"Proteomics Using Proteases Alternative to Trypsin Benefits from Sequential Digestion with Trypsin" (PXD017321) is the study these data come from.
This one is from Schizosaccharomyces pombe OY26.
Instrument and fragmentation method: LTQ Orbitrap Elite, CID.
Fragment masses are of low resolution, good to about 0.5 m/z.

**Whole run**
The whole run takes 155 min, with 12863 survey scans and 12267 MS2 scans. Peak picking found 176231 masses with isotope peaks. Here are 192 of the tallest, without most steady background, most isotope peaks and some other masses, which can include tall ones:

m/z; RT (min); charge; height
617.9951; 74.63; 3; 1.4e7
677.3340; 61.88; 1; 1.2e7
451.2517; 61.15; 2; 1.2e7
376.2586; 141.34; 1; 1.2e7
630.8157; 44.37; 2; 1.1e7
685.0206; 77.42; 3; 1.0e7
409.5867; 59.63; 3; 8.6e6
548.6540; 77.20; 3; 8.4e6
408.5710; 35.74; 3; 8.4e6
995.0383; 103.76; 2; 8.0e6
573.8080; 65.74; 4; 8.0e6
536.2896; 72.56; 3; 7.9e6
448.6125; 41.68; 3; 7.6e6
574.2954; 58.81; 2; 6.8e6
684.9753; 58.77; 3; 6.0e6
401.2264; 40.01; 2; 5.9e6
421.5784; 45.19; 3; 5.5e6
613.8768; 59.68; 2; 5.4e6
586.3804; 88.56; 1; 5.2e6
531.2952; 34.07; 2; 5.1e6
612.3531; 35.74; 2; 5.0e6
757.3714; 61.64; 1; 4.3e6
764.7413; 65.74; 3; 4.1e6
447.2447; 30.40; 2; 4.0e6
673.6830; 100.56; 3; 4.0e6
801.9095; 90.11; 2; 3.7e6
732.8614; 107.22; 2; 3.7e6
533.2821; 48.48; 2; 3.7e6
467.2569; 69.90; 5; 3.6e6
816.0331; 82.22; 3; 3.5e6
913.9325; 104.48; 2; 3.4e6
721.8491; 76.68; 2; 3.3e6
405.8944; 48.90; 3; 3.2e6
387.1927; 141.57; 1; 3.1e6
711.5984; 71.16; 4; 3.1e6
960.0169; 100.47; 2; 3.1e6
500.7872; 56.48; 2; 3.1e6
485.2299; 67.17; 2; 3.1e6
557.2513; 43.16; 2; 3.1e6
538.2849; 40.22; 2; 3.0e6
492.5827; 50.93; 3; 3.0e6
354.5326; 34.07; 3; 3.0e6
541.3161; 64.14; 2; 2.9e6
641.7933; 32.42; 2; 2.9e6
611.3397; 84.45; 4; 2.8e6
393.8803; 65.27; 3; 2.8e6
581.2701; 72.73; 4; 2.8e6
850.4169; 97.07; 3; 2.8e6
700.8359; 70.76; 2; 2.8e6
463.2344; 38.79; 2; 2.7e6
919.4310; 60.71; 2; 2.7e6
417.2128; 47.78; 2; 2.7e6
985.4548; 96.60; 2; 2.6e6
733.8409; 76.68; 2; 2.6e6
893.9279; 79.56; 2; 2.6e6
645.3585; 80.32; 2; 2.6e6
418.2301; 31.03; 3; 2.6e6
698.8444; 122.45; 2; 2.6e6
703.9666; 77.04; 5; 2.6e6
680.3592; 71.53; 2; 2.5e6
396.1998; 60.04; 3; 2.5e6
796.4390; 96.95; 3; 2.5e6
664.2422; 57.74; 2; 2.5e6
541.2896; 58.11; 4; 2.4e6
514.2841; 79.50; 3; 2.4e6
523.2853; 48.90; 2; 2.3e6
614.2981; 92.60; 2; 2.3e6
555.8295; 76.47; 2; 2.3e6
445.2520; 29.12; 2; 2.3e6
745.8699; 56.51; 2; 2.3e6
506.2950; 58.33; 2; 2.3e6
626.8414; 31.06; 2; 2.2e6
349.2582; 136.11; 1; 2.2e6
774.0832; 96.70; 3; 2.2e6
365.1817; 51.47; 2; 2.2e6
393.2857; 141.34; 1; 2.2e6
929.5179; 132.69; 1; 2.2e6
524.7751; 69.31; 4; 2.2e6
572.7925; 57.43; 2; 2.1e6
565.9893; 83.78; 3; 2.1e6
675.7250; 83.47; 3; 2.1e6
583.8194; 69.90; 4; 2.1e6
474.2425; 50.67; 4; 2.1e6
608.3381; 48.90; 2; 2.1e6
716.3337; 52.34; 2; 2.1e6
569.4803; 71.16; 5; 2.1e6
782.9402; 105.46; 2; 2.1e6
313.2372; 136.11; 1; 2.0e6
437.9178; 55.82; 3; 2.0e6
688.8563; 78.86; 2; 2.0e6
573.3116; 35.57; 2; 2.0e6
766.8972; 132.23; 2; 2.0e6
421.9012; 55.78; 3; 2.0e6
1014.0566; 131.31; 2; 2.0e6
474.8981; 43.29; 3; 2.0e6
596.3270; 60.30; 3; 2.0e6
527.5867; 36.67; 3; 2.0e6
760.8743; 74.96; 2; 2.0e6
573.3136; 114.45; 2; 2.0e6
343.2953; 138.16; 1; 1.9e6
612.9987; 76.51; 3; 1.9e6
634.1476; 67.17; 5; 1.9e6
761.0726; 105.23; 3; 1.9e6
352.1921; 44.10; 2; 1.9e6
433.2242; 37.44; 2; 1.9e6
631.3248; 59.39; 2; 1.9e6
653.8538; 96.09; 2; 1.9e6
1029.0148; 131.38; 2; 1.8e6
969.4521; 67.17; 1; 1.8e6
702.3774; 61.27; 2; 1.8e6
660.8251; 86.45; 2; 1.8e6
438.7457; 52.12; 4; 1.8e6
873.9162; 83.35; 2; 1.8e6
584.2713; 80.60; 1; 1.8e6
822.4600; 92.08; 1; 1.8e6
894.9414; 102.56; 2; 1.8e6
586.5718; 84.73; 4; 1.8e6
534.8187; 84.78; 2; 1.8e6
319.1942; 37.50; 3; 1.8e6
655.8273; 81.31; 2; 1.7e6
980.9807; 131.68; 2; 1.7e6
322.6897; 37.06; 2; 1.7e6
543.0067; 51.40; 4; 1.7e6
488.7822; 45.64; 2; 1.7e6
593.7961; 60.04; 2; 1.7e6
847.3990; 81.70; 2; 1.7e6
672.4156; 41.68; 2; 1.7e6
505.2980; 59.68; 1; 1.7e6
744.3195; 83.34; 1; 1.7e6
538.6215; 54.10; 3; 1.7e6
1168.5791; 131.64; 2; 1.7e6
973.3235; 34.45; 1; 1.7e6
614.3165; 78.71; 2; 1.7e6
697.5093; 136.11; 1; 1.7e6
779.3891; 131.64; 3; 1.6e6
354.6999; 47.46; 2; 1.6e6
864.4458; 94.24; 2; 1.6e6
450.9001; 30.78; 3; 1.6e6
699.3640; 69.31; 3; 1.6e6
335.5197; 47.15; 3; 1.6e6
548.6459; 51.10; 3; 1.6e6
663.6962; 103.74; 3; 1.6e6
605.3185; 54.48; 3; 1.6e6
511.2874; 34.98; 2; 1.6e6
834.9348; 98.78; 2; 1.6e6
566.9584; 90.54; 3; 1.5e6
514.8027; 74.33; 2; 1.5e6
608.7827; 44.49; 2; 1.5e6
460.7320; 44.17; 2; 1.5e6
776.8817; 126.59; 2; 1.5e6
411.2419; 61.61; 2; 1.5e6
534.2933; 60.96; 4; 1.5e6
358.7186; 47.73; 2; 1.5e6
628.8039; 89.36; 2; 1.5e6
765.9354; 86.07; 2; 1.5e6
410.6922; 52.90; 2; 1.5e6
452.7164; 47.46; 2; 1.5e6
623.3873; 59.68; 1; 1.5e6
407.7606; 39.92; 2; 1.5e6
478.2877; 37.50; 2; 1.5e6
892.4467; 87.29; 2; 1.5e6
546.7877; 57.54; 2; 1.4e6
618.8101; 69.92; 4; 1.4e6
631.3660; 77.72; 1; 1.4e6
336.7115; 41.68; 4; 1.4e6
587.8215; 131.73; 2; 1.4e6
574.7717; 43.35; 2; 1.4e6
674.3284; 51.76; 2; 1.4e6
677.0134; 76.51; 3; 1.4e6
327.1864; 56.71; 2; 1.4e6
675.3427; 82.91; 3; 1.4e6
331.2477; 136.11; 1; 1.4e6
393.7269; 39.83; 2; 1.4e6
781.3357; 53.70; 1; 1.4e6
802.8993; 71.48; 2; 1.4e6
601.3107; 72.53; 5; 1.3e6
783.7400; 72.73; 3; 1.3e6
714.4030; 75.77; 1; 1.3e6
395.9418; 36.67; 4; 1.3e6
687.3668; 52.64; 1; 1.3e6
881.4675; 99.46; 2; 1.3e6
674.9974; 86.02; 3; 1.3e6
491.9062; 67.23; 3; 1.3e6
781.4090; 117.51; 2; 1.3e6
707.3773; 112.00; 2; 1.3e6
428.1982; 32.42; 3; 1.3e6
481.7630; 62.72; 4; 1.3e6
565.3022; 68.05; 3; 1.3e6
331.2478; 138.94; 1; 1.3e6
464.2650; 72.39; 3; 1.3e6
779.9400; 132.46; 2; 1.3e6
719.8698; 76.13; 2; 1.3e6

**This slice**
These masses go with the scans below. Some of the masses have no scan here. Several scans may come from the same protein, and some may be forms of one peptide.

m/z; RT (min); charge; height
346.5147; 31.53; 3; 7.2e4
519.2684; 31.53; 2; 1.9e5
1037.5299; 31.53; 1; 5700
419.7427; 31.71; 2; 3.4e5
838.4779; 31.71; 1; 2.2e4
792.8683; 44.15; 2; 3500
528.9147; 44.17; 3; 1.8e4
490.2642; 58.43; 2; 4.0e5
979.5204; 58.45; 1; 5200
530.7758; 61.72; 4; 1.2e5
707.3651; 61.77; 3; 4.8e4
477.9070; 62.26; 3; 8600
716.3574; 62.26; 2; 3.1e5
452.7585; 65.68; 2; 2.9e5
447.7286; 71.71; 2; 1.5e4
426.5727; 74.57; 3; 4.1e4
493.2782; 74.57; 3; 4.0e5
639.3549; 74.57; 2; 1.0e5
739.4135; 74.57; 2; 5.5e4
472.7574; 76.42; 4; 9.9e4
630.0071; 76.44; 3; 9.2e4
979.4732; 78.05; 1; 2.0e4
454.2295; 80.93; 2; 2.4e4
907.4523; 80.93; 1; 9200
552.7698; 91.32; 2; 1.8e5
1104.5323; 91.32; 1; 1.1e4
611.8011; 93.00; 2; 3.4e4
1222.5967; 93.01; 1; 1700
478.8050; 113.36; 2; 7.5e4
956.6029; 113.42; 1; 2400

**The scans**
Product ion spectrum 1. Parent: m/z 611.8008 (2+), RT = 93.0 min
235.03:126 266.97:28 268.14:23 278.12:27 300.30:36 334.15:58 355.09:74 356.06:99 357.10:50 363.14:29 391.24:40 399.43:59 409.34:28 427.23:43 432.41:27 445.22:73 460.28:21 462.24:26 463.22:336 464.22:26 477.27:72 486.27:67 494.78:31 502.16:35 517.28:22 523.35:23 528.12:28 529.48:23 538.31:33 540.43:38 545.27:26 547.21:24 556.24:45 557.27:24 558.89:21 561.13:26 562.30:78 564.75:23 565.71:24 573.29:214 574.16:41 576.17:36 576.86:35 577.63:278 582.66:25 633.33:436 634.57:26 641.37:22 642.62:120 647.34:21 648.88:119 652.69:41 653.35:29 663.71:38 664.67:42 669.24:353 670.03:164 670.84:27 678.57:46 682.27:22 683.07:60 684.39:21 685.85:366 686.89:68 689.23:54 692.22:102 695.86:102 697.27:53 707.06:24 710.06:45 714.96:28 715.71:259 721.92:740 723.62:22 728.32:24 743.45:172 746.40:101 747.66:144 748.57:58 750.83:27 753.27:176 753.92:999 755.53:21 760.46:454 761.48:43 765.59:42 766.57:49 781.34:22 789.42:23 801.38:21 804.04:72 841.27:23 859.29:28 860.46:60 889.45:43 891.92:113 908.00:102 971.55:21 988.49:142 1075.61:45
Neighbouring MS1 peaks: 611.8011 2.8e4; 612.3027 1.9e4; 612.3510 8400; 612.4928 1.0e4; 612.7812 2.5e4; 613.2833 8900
Marked peaks: y2 (235.03), y3 (334.15), y4 (463.22), y6 (633.33), y7 (746.40), y8 (860.46), b3 (363.14), b4 (477.27), b6 (647.34), b7 (760.46), b8 (889.45), b9 (988.49), b10 (1075.61), y4-H2O (445.22), b4-NH3 (460.28), b5-NH3 (573.29), b7-NH3 (743.45), b9-NH3 (971.55), y4 13C (464.22), b5-NH3 13C (574.16), b7 13C (761.48)
Assignment: AQYNIGIEVSE (high, 99%)
Protein: Putative D-3-phosphoglycerate dehydrogenase (SPCC364.07, P87228)

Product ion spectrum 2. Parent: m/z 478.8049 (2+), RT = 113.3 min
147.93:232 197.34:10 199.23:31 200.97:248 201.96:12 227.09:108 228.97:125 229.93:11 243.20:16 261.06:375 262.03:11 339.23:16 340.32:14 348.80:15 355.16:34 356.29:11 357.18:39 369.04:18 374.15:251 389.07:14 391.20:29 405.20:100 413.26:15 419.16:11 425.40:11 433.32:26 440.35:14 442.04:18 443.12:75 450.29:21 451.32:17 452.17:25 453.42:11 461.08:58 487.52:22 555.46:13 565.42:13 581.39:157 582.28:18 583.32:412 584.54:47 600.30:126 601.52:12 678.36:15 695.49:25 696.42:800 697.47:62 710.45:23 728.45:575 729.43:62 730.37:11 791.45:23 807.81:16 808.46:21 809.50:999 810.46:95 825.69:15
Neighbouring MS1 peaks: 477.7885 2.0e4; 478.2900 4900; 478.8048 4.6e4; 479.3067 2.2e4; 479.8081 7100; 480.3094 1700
Marked peaks: y1 (147.93), y2 (261.06), y3 (374.15), y5 (600.30), y6 (728.45), b2 (228.97), b3 (357.18), b5 (583.32), b6 (696.42), b7 (809.50), b7^2+ (405.20), y6-H2O (710.45), b4-H2O (452.17), b7-H2O (791.45), a2 (200.97), b6 13C (697.47), y6 13C (729.43), b7 13C (810.46)
Assignment: DIKILLLE (high, 98%)
Protein: Putative D-3-phosphoglycerate dehydrogenase (SPCC364.07, P87228) (or a close relative)

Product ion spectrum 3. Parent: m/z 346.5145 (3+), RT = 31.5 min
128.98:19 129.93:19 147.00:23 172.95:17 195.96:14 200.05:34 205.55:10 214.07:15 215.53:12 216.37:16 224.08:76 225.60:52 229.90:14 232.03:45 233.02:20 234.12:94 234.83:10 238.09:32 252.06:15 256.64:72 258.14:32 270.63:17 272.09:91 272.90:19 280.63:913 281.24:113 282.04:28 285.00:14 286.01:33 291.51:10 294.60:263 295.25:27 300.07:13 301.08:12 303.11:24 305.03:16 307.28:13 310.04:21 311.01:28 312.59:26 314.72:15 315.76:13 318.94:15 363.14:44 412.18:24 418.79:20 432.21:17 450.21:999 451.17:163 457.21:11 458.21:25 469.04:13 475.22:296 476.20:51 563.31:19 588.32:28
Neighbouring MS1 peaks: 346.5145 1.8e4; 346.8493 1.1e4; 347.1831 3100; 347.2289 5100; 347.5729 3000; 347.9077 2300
Marked peaks: y3 (363.14), y4 (450.21), y4^2+ (225.60), b4 (475.22), b4^2+ (238.09), b5 (588.32), b5^2+ (294.60), y2-H2O (258.14), y4 13C (451.17), b4 13C (476.20)
Assignment: TKNMISSKE (high, 99%)
Protein: Putative D-3-phosphoglycerate dehydrogenase (SPCC364.07, P87228)

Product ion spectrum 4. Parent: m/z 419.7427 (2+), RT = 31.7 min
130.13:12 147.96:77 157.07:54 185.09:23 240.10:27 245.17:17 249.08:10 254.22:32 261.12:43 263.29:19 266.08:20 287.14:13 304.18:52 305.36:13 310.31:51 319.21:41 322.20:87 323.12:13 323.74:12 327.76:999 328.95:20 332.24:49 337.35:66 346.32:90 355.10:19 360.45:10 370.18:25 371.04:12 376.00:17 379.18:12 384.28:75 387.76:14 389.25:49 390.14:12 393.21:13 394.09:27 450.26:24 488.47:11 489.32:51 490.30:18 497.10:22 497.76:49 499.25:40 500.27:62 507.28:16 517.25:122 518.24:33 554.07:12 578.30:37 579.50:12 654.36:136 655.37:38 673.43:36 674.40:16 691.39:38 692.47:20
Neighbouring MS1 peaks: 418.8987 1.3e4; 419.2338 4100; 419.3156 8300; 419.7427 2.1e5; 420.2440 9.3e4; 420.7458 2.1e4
Marked peaks: y1 (147.96), y2 (261.12), y3 (389.25), y4 (517.25), y5 (654.36), y5^2+ (327.76), y6^2+ (384.28), b2 (185.09), b3 (322.20), b4 (450.26), b5 (578.30), b6 (691.39), b6^2+ (346.32), y4-H2O (499.25), y4-NH3 (500.27), b3-H2O (304.18), b6-H2O (673.43), a2 (157.07), y3 13C (390.14), y4 13C (518.24), b5 13C (579.50), y5 13C (655.37), b6 13C (692.47)
Assignment: ALHQKLE (fairly high, 95%)
Protein: Putative D-3-phosphoglycerate dehydrogenase (SPCC364.07, P87228)

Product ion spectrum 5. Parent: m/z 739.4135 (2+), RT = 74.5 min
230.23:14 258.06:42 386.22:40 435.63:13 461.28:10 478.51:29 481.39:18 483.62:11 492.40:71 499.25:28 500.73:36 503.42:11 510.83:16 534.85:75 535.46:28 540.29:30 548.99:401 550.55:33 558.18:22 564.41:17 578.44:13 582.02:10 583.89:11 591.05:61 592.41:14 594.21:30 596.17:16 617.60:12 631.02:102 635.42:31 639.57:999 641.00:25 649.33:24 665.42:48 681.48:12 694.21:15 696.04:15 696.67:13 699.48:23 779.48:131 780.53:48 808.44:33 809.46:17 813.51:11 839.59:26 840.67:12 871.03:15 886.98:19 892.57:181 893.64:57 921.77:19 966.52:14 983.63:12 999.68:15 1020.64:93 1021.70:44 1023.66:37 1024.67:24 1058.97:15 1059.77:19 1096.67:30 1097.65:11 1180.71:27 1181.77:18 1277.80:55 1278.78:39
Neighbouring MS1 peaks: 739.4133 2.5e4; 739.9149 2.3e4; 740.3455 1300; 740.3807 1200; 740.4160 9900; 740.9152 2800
Marked peaks: y4 (564.41), y5 (665.42), y6 (779.48), y7 (892.57), y8 (1020.64), y9 (1180.71), y9^2+ (591.05), y10 (1277.80), y10^2+ (639.57), b6 (699.48), b7 (813.51), y6 13C (780.53), y7 13C (893.64), y8 13C (1021.70), y9 13C (1181.77)
Assignment: SLPC[Carbamidomethyl]KINTRLLY (high, 99%)
Protein: Putative D-3-phosphoglycerate dehydrogenase (SPCC364.07, P87228)

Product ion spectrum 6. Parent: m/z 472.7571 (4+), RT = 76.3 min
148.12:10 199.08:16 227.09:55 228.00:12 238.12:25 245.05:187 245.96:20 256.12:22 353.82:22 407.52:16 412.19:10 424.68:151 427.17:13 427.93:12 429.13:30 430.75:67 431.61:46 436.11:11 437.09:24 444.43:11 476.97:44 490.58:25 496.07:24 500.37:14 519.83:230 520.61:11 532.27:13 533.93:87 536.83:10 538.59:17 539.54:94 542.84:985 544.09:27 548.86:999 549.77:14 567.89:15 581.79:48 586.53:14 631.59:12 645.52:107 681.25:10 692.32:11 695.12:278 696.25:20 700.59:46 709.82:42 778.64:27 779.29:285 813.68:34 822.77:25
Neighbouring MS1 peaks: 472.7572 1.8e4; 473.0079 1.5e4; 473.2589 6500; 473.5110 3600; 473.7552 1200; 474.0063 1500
Marked peaks: y2 (245.05), b6^2+ (353.82), b8^2+ (476.97), b11^2+ (645.52), b12^2+ (695.12), b14^2+ (779.29), b14^3+ (519.83), b15^3+ (548.86), b15-H2O^3+ (542.84)
Assignment: LLHRADFVSLHVPASPE (high, 99%)
Protein: Putative D-3-phosphoglycerate dehydrogenase (SPCC364.07, P87228)

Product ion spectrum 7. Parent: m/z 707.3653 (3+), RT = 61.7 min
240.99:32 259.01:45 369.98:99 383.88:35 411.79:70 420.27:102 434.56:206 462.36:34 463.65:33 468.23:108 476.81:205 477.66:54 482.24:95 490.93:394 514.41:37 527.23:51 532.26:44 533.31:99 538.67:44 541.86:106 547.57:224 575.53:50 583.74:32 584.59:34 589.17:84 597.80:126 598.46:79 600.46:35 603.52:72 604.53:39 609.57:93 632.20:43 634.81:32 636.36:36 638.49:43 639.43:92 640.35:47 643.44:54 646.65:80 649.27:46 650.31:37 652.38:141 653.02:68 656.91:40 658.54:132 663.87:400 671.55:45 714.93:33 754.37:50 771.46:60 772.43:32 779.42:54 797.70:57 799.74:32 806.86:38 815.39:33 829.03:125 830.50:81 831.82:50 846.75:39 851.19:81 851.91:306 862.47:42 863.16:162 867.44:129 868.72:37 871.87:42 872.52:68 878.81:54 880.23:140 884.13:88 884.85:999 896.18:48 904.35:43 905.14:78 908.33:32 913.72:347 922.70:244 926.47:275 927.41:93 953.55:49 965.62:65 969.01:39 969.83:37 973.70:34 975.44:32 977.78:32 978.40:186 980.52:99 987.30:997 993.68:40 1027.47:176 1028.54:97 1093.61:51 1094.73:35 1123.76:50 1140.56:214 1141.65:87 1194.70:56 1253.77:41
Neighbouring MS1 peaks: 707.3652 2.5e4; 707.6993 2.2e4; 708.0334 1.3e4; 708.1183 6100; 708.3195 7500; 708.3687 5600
Marked peaks: y9 (926.47), y10 (1027.47), y10^2+ (514.41), y11 (1140.56), y12 (1253.77), y16^2+ (884.85), y17^2+ (953.55), b6 (754.37), b7 (867.44), b7^2+ (434.56), b8 (980.52), b8^2+ (490.93), b9 (1093.61), b9^2+ (547.57), b10 (1194.70), b10^2+ (597.80), b11^2+ (646.65), b12^2+ (714.93), b13^2+ (771.46), b17^2+ (922.70), b18^2+ (987.30), b18^3+ (658.54), b16-H2O^2+ (863.16), b17-H2O^2+ (913.72), y9 13C (927.41), y10 13C (1028.54), b9 13C (1094.73), y11 13C (1141.65)
Assignment: LTHC[Carbamidomethyl]KNIILTPHIGGSTEE (high, 99%)
Protein: Putative D-3-phosphoglycerate dehydrogenase (SPCC364.07, P87228)

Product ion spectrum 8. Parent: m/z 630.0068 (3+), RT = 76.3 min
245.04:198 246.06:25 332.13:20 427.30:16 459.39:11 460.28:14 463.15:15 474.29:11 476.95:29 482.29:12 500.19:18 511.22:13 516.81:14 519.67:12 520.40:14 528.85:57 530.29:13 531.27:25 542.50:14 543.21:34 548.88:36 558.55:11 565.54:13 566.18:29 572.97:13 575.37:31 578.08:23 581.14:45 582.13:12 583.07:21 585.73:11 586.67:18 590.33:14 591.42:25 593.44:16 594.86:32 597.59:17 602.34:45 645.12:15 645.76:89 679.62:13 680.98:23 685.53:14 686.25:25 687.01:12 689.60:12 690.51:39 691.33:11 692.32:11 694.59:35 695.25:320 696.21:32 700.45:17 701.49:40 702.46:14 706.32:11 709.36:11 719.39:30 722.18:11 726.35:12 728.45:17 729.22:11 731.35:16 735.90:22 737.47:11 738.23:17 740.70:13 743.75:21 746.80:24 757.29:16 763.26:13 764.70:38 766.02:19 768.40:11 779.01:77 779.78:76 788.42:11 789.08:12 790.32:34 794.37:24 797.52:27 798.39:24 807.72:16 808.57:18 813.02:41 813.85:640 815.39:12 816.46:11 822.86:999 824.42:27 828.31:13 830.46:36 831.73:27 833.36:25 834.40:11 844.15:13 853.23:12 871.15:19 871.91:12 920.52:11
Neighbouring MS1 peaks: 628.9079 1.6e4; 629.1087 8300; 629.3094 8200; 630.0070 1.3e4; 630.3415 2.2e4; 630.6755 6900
The same neutral mass as scan 6, at another charge and at about the same time. Recurring here: that scan's b8^2+, b11^2+, b12^2+, b14^2+ and y2.
Marked peaks: y2 (245.04), b5 (591.42), b8^2+ (476.95), b11^2+ (645.76), b12^2+ (695.25), b14^2+ (779.01), b15^2+ (822.86), b15-H2O^2+ or b15-NH3^2+ (813.85)
Assignment: LLHRADFVSLHVPASPE (high, 99%)
Protein: Putative D-3-phosphoglycerate dehydrogenase (SPCC364.07, P87228)

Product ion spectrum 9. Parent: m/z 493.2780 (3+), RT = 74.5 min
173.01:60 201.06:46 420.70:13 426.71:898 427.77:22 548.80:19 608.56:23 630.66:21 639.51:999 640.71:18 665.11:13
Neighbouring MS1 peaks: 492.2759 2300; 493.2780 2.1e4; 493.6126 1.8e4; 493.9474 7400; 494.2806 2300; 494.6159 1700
Marked peaks: y10^2+ (639.51), y10^3+ (426.71), b2 (201.06), a2 (173.01)
Assignment: SLPC[Carbamidomethyl]KINTRLLY (low, 60%)
Protein: Putative D-3-phosphoglycerate dehydrogenase (SPCC364.07, P87228), if the peptide is right

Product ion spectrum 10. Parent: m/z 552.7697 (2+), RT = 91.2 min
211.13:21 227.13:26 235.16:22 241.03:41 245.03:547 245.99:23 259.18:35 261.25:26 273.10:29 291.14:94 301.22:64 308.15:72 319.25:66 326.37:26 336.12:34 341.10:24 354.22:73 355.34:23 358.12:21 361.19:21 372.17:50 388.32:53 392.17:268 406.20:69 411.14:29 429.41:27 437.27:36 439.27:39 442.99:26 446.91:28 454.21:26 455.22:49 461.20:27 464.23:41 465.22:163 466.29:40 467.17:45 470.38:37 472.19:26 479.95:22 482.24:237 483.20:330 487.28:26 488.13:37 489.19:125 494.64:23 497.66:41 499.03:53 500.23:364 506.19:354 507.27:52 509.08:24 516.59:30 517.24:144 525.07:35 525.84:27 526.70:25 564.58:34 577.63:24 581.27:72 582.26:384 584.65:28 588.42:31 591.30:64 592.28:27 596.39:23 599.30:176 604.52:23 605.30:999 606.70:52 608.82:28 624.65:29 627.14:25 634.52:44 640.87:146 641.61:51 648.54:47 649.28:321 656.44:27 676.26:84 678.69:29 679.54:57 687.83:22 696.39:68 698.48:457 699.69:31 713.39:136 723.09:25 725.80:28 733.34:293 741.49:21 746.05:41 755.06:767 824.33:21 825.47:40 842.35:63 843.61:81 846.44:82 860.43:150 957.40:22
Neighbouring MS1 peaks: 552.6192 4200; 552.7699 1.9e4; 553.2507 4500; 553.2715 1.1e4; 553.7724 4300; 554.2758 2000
Marked peaks: y2 (245.03), y3 (392.17), y4 (506.19), y5 (605.30), y6 (676.26), y7 (733.34), y8 (846.44), b3 (259.18), b4 (372.17), b6 (500.23), b7 (599.30), b8 (713.39), b9 (860.43), b10 (957.40), y2-H2O (227.13), y4-NH3 (489.19), b3-H2O (241.03), b4-H2O (354.22), b5-H2O (411.14), b6-H2O (482.24), b6-NH3 (483.20), b7-H2O (581.27), b7-NH3 (582.26), b4-H2O 13C (355.34), y4 13C (507.27)
Assignment: GNSIGAVNFPE (high, 99%)
Protein: Putative D-3-phosphoglycerate dehydrogenase (SPCC364.07, P87228)

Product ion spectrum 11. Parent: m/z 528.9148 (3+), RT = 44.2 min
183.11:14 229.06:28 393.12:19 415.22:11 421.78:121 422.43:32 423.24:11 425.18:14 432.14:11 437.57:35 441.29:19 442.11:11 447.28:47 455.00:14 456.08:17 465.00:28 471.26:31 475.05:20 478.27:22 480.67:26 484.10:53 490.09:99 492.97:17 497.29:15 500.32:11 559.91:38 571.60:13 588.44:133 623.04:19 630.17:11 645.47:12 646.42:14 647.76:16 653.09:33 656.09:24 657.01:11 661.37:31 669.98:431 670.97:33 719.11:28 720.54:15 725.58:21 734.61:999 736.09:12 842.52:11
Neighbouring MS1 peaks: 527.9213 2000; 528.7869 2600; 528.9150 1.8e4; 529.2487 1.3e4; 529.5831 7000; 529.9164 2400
Marked peaks: b8^2+ (478.27), b9^2+ (559.91), b10^2+ (588.44), b11^2+ (669.98), b12^2+ (734.61), b12^3+ (490.09), y2-H2O (229.06), b4-H2O (447.28)
Assignment: AHKKC[Carbamidomethyl]MAQYGYEV (high, 99%)
Protein: Cytochrome c oxidase copper chaperone (cox17, Q9P7Z7)

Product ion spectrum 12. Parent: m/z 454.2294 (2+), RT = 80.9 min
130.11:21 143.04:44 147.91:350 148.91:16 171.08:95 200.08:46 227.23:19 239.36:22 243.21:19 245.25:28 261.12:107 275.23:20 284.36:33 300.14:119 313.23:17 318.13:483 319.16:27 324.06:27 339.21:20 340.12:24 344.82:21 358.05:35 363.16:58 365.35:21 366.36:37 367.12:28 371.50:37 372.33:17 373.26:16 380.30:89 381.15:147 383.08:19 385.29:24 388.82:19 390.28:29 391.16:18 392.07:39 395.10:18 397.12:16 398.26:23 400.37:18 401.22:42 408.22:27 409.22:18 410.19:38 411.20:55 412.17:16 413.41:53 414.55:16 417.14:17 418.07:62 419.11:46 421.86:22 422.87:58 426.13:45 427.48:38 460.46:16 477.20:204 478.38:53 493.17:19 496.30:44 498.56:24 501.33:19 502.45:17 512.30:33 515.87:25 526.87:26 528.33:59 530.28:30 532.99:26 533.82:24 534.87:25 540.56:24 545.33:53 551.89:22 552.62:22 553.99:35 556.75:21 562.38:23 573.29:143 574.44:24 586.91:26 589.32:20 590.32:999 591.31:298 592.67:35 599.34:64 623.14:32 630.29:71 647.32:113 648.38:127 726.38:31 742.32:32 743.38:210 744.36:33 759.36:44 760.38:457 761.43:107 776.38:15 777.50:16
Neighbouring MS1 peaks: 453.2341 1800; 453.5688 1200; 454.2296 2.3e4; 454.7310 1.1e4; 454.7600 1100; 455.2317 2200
Compared with scan 1, this peptide measures about 315.14 Da lighter. The peaks in common include that scan's b3, b4, b6 and b7. Moved by the same mass: scan 1's y4 to 147.91 (y1 here), y6 to 318.13 (y3 here), y8 to 545.33 (y5 here).
Marked peaks: y1 (147.91), y2 (261.12), y3 (318.13), y5 (545.33), b2 (200.08), b3 (363.16), b4 (477.20), b5 (590.32), b6 (647.32), b7 (760.38), y3-H2O (300.14), b5-NH3 (573.29), b6-NH3 (630.29), b7-NH3 (743.38), b4 13C (478.38), b5-NH3 13C (574.44), b5 13C (591.31), b7-NH3 13C (744.36), b7 13C (761.43)
Assignment: AQYNIGIE (high, 99%)
Protein: Putative D-3-phosphoglycerate dehydrogenase (SPCC364.07, P87228)

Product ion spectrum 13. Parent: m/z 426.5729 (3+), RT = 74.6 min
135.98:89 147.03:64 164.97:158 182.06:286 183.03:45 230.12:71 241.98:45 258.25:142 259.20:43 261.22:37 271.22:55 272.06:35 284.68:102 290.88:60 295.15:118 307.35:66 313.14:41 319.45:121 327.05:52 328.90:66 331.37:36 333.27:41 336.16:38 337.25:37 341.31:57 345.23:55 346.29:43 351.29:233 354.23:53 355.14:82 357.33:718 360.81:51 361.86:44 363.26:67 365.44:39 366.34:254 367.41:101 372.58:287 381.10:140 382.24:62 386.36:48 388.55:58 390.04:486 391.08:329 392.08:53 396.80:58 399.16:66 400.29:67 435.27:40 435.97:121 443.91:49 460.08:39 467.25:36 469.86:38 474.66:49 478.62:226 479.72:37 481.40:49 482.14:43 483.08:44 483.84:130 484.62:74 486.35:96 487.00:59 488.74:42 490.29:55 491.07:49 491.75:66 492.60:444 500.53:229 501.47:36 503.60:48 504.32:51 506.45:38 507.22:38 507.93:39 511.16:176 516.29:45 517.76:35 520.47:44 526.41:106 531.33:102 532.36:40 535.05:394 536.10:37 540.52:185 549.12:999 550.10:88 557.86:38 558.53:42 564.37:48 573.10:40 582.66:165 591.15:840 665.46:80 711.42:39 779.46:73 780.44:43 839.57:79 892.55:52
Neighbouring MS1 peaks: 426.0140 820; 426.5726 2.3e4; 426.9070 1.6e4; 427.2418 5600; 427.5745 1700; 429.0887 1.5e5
Against scan 5, this peptide measures about 200.12 Da lighter. The two peak together, so the shorter may have broken off the longer in the ion source. Recurring here: that scan's y4, y5, y6, y7 and y9^2+.
Marked peaks: y1 (182.06), y2 (295.15), y4 (564.37), y5 (665.46), y6 (779.46), y6^2+ (390.04), y7 (892.55), y8^2+ (511.16), y9^2+ (591.15), b2 (258.25), b6^2+ (357.33), b7^2+ (435.97), b8^2+ (492.60), b9^2+ (549.12), b9^3+ (366.34), a2 (230.12), imm(Y) (135.98), y6 13C (780.44)
Assignment: PC[Carbamidomethyl]KINTRLLY (high, 99%)
Protein: Putative D-3-phosphoglycerate dehydrogenase (SPCC364.07, P87228)

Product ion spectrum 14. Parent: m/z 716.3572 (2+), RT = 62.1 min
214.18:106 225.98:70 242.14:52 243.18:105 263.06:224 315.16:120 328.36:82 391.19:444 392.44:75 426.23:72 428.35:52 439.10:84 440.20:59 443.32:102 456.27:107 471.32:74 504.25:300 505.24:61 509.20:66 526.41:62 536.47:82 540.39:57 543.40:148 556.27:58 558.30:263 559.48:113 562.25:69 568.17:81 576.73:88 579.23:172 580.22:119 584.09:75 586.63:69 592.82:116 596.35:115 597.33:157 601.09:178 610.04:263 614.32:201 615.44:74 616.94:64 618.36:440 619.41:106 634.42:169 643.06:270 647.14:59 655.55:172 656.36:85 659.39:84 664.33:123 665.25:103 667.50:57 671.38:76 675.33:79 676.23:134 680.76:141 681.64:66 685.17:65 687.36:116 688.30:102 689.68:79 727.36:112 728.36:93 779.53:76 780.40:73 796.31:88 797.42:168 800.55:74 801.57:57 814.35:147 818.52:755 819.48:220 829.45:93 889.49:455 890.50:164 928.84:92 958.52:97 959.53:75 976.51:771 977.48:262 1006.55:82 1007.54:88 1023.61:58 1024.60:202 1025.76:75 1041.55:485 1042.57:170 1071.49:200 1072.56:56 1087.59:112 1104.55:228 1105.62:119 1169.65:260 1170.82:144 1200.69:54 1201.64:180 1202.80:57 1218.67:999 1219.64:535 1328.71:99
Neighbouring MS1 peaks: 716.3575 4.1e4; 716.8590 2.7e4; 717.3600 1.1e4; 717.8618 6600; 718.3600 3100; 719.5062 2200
Marked peaks: y2 (263.06), y3 (391.19), y4 (504.25), y5 (618.36), y7 (818.52), y8 (889.49), y9 (976.51), y10 (1104.55), y11 (1218.67), y11^2+ (610.04), y12^2+ (659.39), b2 (214.18), b4 (456.27), b5 (543.40), b6 (614.32), b7 (727.36), b8 (814.35), b10 (1041.55), b11 (1169.65), y6-H2O (687.36), y7-H2O (800.55), y9-H2O (958.52), y10-NH3 (1087.59), y11-H2O (1200.69), y11-NH3 (1201.64), b6-H2O (596.35), b6-NH3 (597.33), b8-NH3 (797.42), b10-H2O (1023.61), b10-NH3 (1024.60), a4 (428.35), y4 13C (505.24), b6 13C (615.44), y5 13C (619.41), y7 13C (819.48), y8 13C (890.50), y9 13C (977.48), b10-NH3 13C (1025.76), b10 13C (1042.57), y10 13C (1105.62), b11 13C (1170.82), y11-NH3 13C (1202.80), y11 13C (1219.64)
Assignment: NVNQSALSNLKDE (high, 99%)
Protein: Putative D-3-phosphoglycerate dehydrogenase (SPCC364.07, P87228)

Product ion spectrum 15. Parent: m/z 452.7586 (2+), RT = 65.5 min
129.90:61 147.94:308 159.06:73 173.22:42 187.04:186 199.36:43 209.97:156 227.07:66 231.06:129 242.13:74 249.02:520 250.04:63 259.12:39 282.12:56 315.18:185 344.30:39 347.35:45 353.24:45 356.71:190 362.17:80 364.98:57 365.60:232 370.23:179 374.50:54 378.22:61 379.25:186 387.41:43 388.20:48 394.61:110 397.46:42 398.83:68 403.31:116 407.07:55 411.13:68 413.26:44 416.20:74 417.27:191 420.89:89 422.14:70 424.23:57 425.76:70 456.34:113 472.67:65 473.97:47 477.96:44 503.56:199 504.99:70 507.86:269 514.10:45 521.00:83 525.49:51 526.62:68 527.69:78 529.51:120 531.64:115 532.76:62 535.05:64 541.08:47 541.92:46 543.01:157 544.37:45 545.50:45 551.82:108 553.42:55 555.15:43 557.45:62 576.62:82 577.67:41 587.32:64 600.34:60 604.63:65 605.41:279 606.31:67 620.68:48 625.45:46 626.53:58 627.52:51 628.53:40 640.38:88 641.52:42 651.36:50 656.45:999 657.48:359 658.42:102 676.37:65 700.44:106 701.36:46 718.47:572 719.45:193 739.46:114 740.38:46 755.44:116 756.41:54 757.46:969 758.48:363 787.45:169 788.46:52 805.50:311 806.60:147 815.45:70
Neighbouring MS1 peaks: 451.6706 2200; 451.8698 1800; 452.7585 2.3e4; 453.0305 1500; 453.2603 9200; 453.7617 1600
Marked peaks: y1 (147.94), y2 (249.02), y3 (362.17), y5 (605.41), y6 (718.47), y7 (805.50), y7^2+ (403.31), b2 (187.04), b4 (456.34), b6 (656.45), b7 (757.46), y2-H2O (231.06), y5-H2O (587.32), y6-H2O (700.44), y7-H2O (787.45), b3-H2O (282.12), b7-H2O (739.46), a2 (159.06), y5 13C (606.31), b6 13C (657.48), y6 13C (719.45), b7 13C (758.48), y7 13C (806.60)
Assignment: VSLRSLTE (high, 99%)
Protein: Putative D-3-phosphoglycerate dehydrogenase (SPCC364.07, P87228)

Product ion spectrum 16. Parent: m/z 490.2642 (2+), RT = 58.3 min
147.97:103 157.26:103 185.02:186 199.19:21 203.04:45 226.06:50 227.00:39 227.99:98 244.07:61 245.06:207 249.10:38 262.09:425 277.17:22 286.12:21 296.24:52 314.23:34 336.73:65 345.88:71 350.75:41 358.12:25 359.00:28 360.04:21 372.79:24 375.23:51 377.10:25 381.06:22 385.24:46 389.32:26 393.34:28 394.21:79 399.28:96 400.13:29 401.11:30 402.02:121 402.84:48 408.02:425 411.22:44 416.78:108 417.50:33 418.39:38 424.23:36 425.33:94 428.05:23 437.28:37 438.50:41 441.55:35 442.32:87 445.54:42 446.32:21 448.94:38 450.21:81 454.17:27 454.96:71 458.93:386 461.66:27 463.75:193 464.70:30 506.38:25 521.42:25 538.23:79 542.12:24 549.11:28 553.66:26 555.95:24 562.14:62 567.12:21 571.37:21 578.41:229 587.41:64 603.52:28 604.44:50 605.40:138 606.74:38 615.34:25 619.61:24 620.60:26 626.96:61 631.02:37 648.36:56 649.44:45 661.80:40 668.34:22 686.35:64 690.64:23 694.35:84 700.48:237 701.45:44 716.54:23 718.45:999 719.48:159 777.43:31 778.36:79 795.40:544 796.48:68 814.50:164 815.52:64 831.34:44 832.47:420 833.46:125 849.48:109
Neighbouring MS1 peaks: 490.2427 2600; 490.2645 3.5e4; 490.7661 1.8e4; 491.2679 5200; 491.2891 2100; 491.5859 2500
Marked peaks: y1 (147.97), y2 (262.09), y3 (375.23), y4 (538.23), y5 (694.35), y6 (795.40), b2 (185.02), b3 (286.12), b4 (442.32), b5 (605.40), b6 (718.45), b7 (832.47), b7^2+ (416.78), y2-H2O (244.07), y2-NH3 (245.06), y3-NH3 (358.12), y6-H2O (777.43), y6-NH3 (778.36), b4-H2O (424.23), b4-NH3 (425.33), b5-H2O (587.41), b6-H2O (700.48), b7-H2O (814.50), a2 (157.26), b6 13C (719.48), y6 13C (796.48), b7 13C (833.46)
Assignment: ALTRYINE (high, 99%)
Protein: Putative D-3-phosphoglycerate dehydrogenase (SPCC364.07, P87228)

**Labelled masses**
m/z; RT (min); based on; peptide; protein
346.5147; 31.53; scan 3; TKNMISSKE; SPCC364.07
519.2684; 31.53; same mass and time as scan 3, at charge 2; TKNMISSKE; SPCC364.07
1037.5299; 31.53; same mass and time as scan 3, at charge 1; TKNMISSKE; SPCC364.07
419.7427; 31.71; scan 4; ALHQKLE; SPCC364.07
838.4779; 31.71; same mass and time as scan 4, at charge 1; ALHQKLE; SPCC364.07
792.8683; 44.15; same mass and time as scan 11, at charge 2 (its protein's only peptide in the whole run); AHKKC[Carbamidomethyl]MAQYGYEV; cox17 (rests on one peptide)
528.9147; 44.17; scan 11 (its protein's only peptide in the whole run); AHKKC[Carbamidomethyl]MAQYGYEV; cox17 (rests on one peptide)
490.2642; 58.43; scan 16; ALTRYINE; SPCC364.07
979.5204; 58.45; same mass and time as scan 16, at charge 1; ALTRYINE; SPCC364.07
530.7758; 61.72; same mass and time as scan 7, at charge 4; LTHC[Carbamidomethyl]KNIILTPHIGGSTEE; SPCC364.07
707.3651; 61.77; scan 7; LTHC[Carbamidomethyl]KNIILTPHIGGSTEE; SPCC364.07
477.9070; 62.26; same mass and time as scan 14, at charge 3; NVNQSALSNLKDE; SPCC364.07
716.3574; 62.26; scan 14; NVNQSALSNLKDE; SPCC364.07
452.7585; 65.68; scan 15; VSLRSLTE; SPCC364.07
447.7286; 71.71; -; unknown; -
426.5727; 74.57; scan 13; PC[Carbamidomethyl]KINTRLLY; SPCC364.07
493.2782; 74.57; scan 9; SLPC[Carbamidomethyl]KINTRLLY (uncertain); SPCC364.07, if the peptide is right
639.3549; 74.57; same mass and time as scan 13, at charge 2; PC[Carbamidomethyl]KINTRLLY; SPCC364.07
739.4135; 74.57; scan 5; SLPC[Carbamidomethyl]KINTRLLY; SPCC364.07
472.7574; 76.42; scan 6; LLHRADFVSLHVPASPE; SPCC364.07
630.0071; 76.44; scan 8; LLHRADFVSLHVPASPE; SPCC364.07
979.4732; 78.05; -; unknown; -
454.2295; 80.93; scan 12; AQYNIGIE; SPCC364.07
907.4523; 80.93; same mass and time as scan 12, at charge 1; AQYNIGIE; SPCC364.07
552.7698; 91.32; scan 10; GNSIGAVNFPE; SPCC364.07
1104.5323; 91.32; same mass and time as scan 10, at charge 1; GNSIGAVNFPE; SPCC364.07
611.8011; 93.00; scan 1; AQYNIGIEVSE; SPCC364.07
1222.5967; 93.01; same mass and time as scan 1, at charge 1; AQYNIGIEVSE; SPCC364.07
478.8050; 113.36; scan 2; DIKILLLE; SPCC364.07 (or a close relative)
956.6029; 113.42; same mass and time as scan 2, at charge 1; DIKILLLE; SPCC364.07 (or a close relative)

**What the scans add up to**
- Scans 1, 2, 3, 4, 5, 6, 7, 8, 10, 12, 13, 14, 15 and 16: 13 peptides of Putative D-3-phosphoglycerate dehydrogenase (SPCC364.07, P87228). These scans cover residues 55-75, 244-269, 333-389 and 448-466 of its 466 residues. 1 of the peptides could also come from a close relative. Scan 9 may belong here too.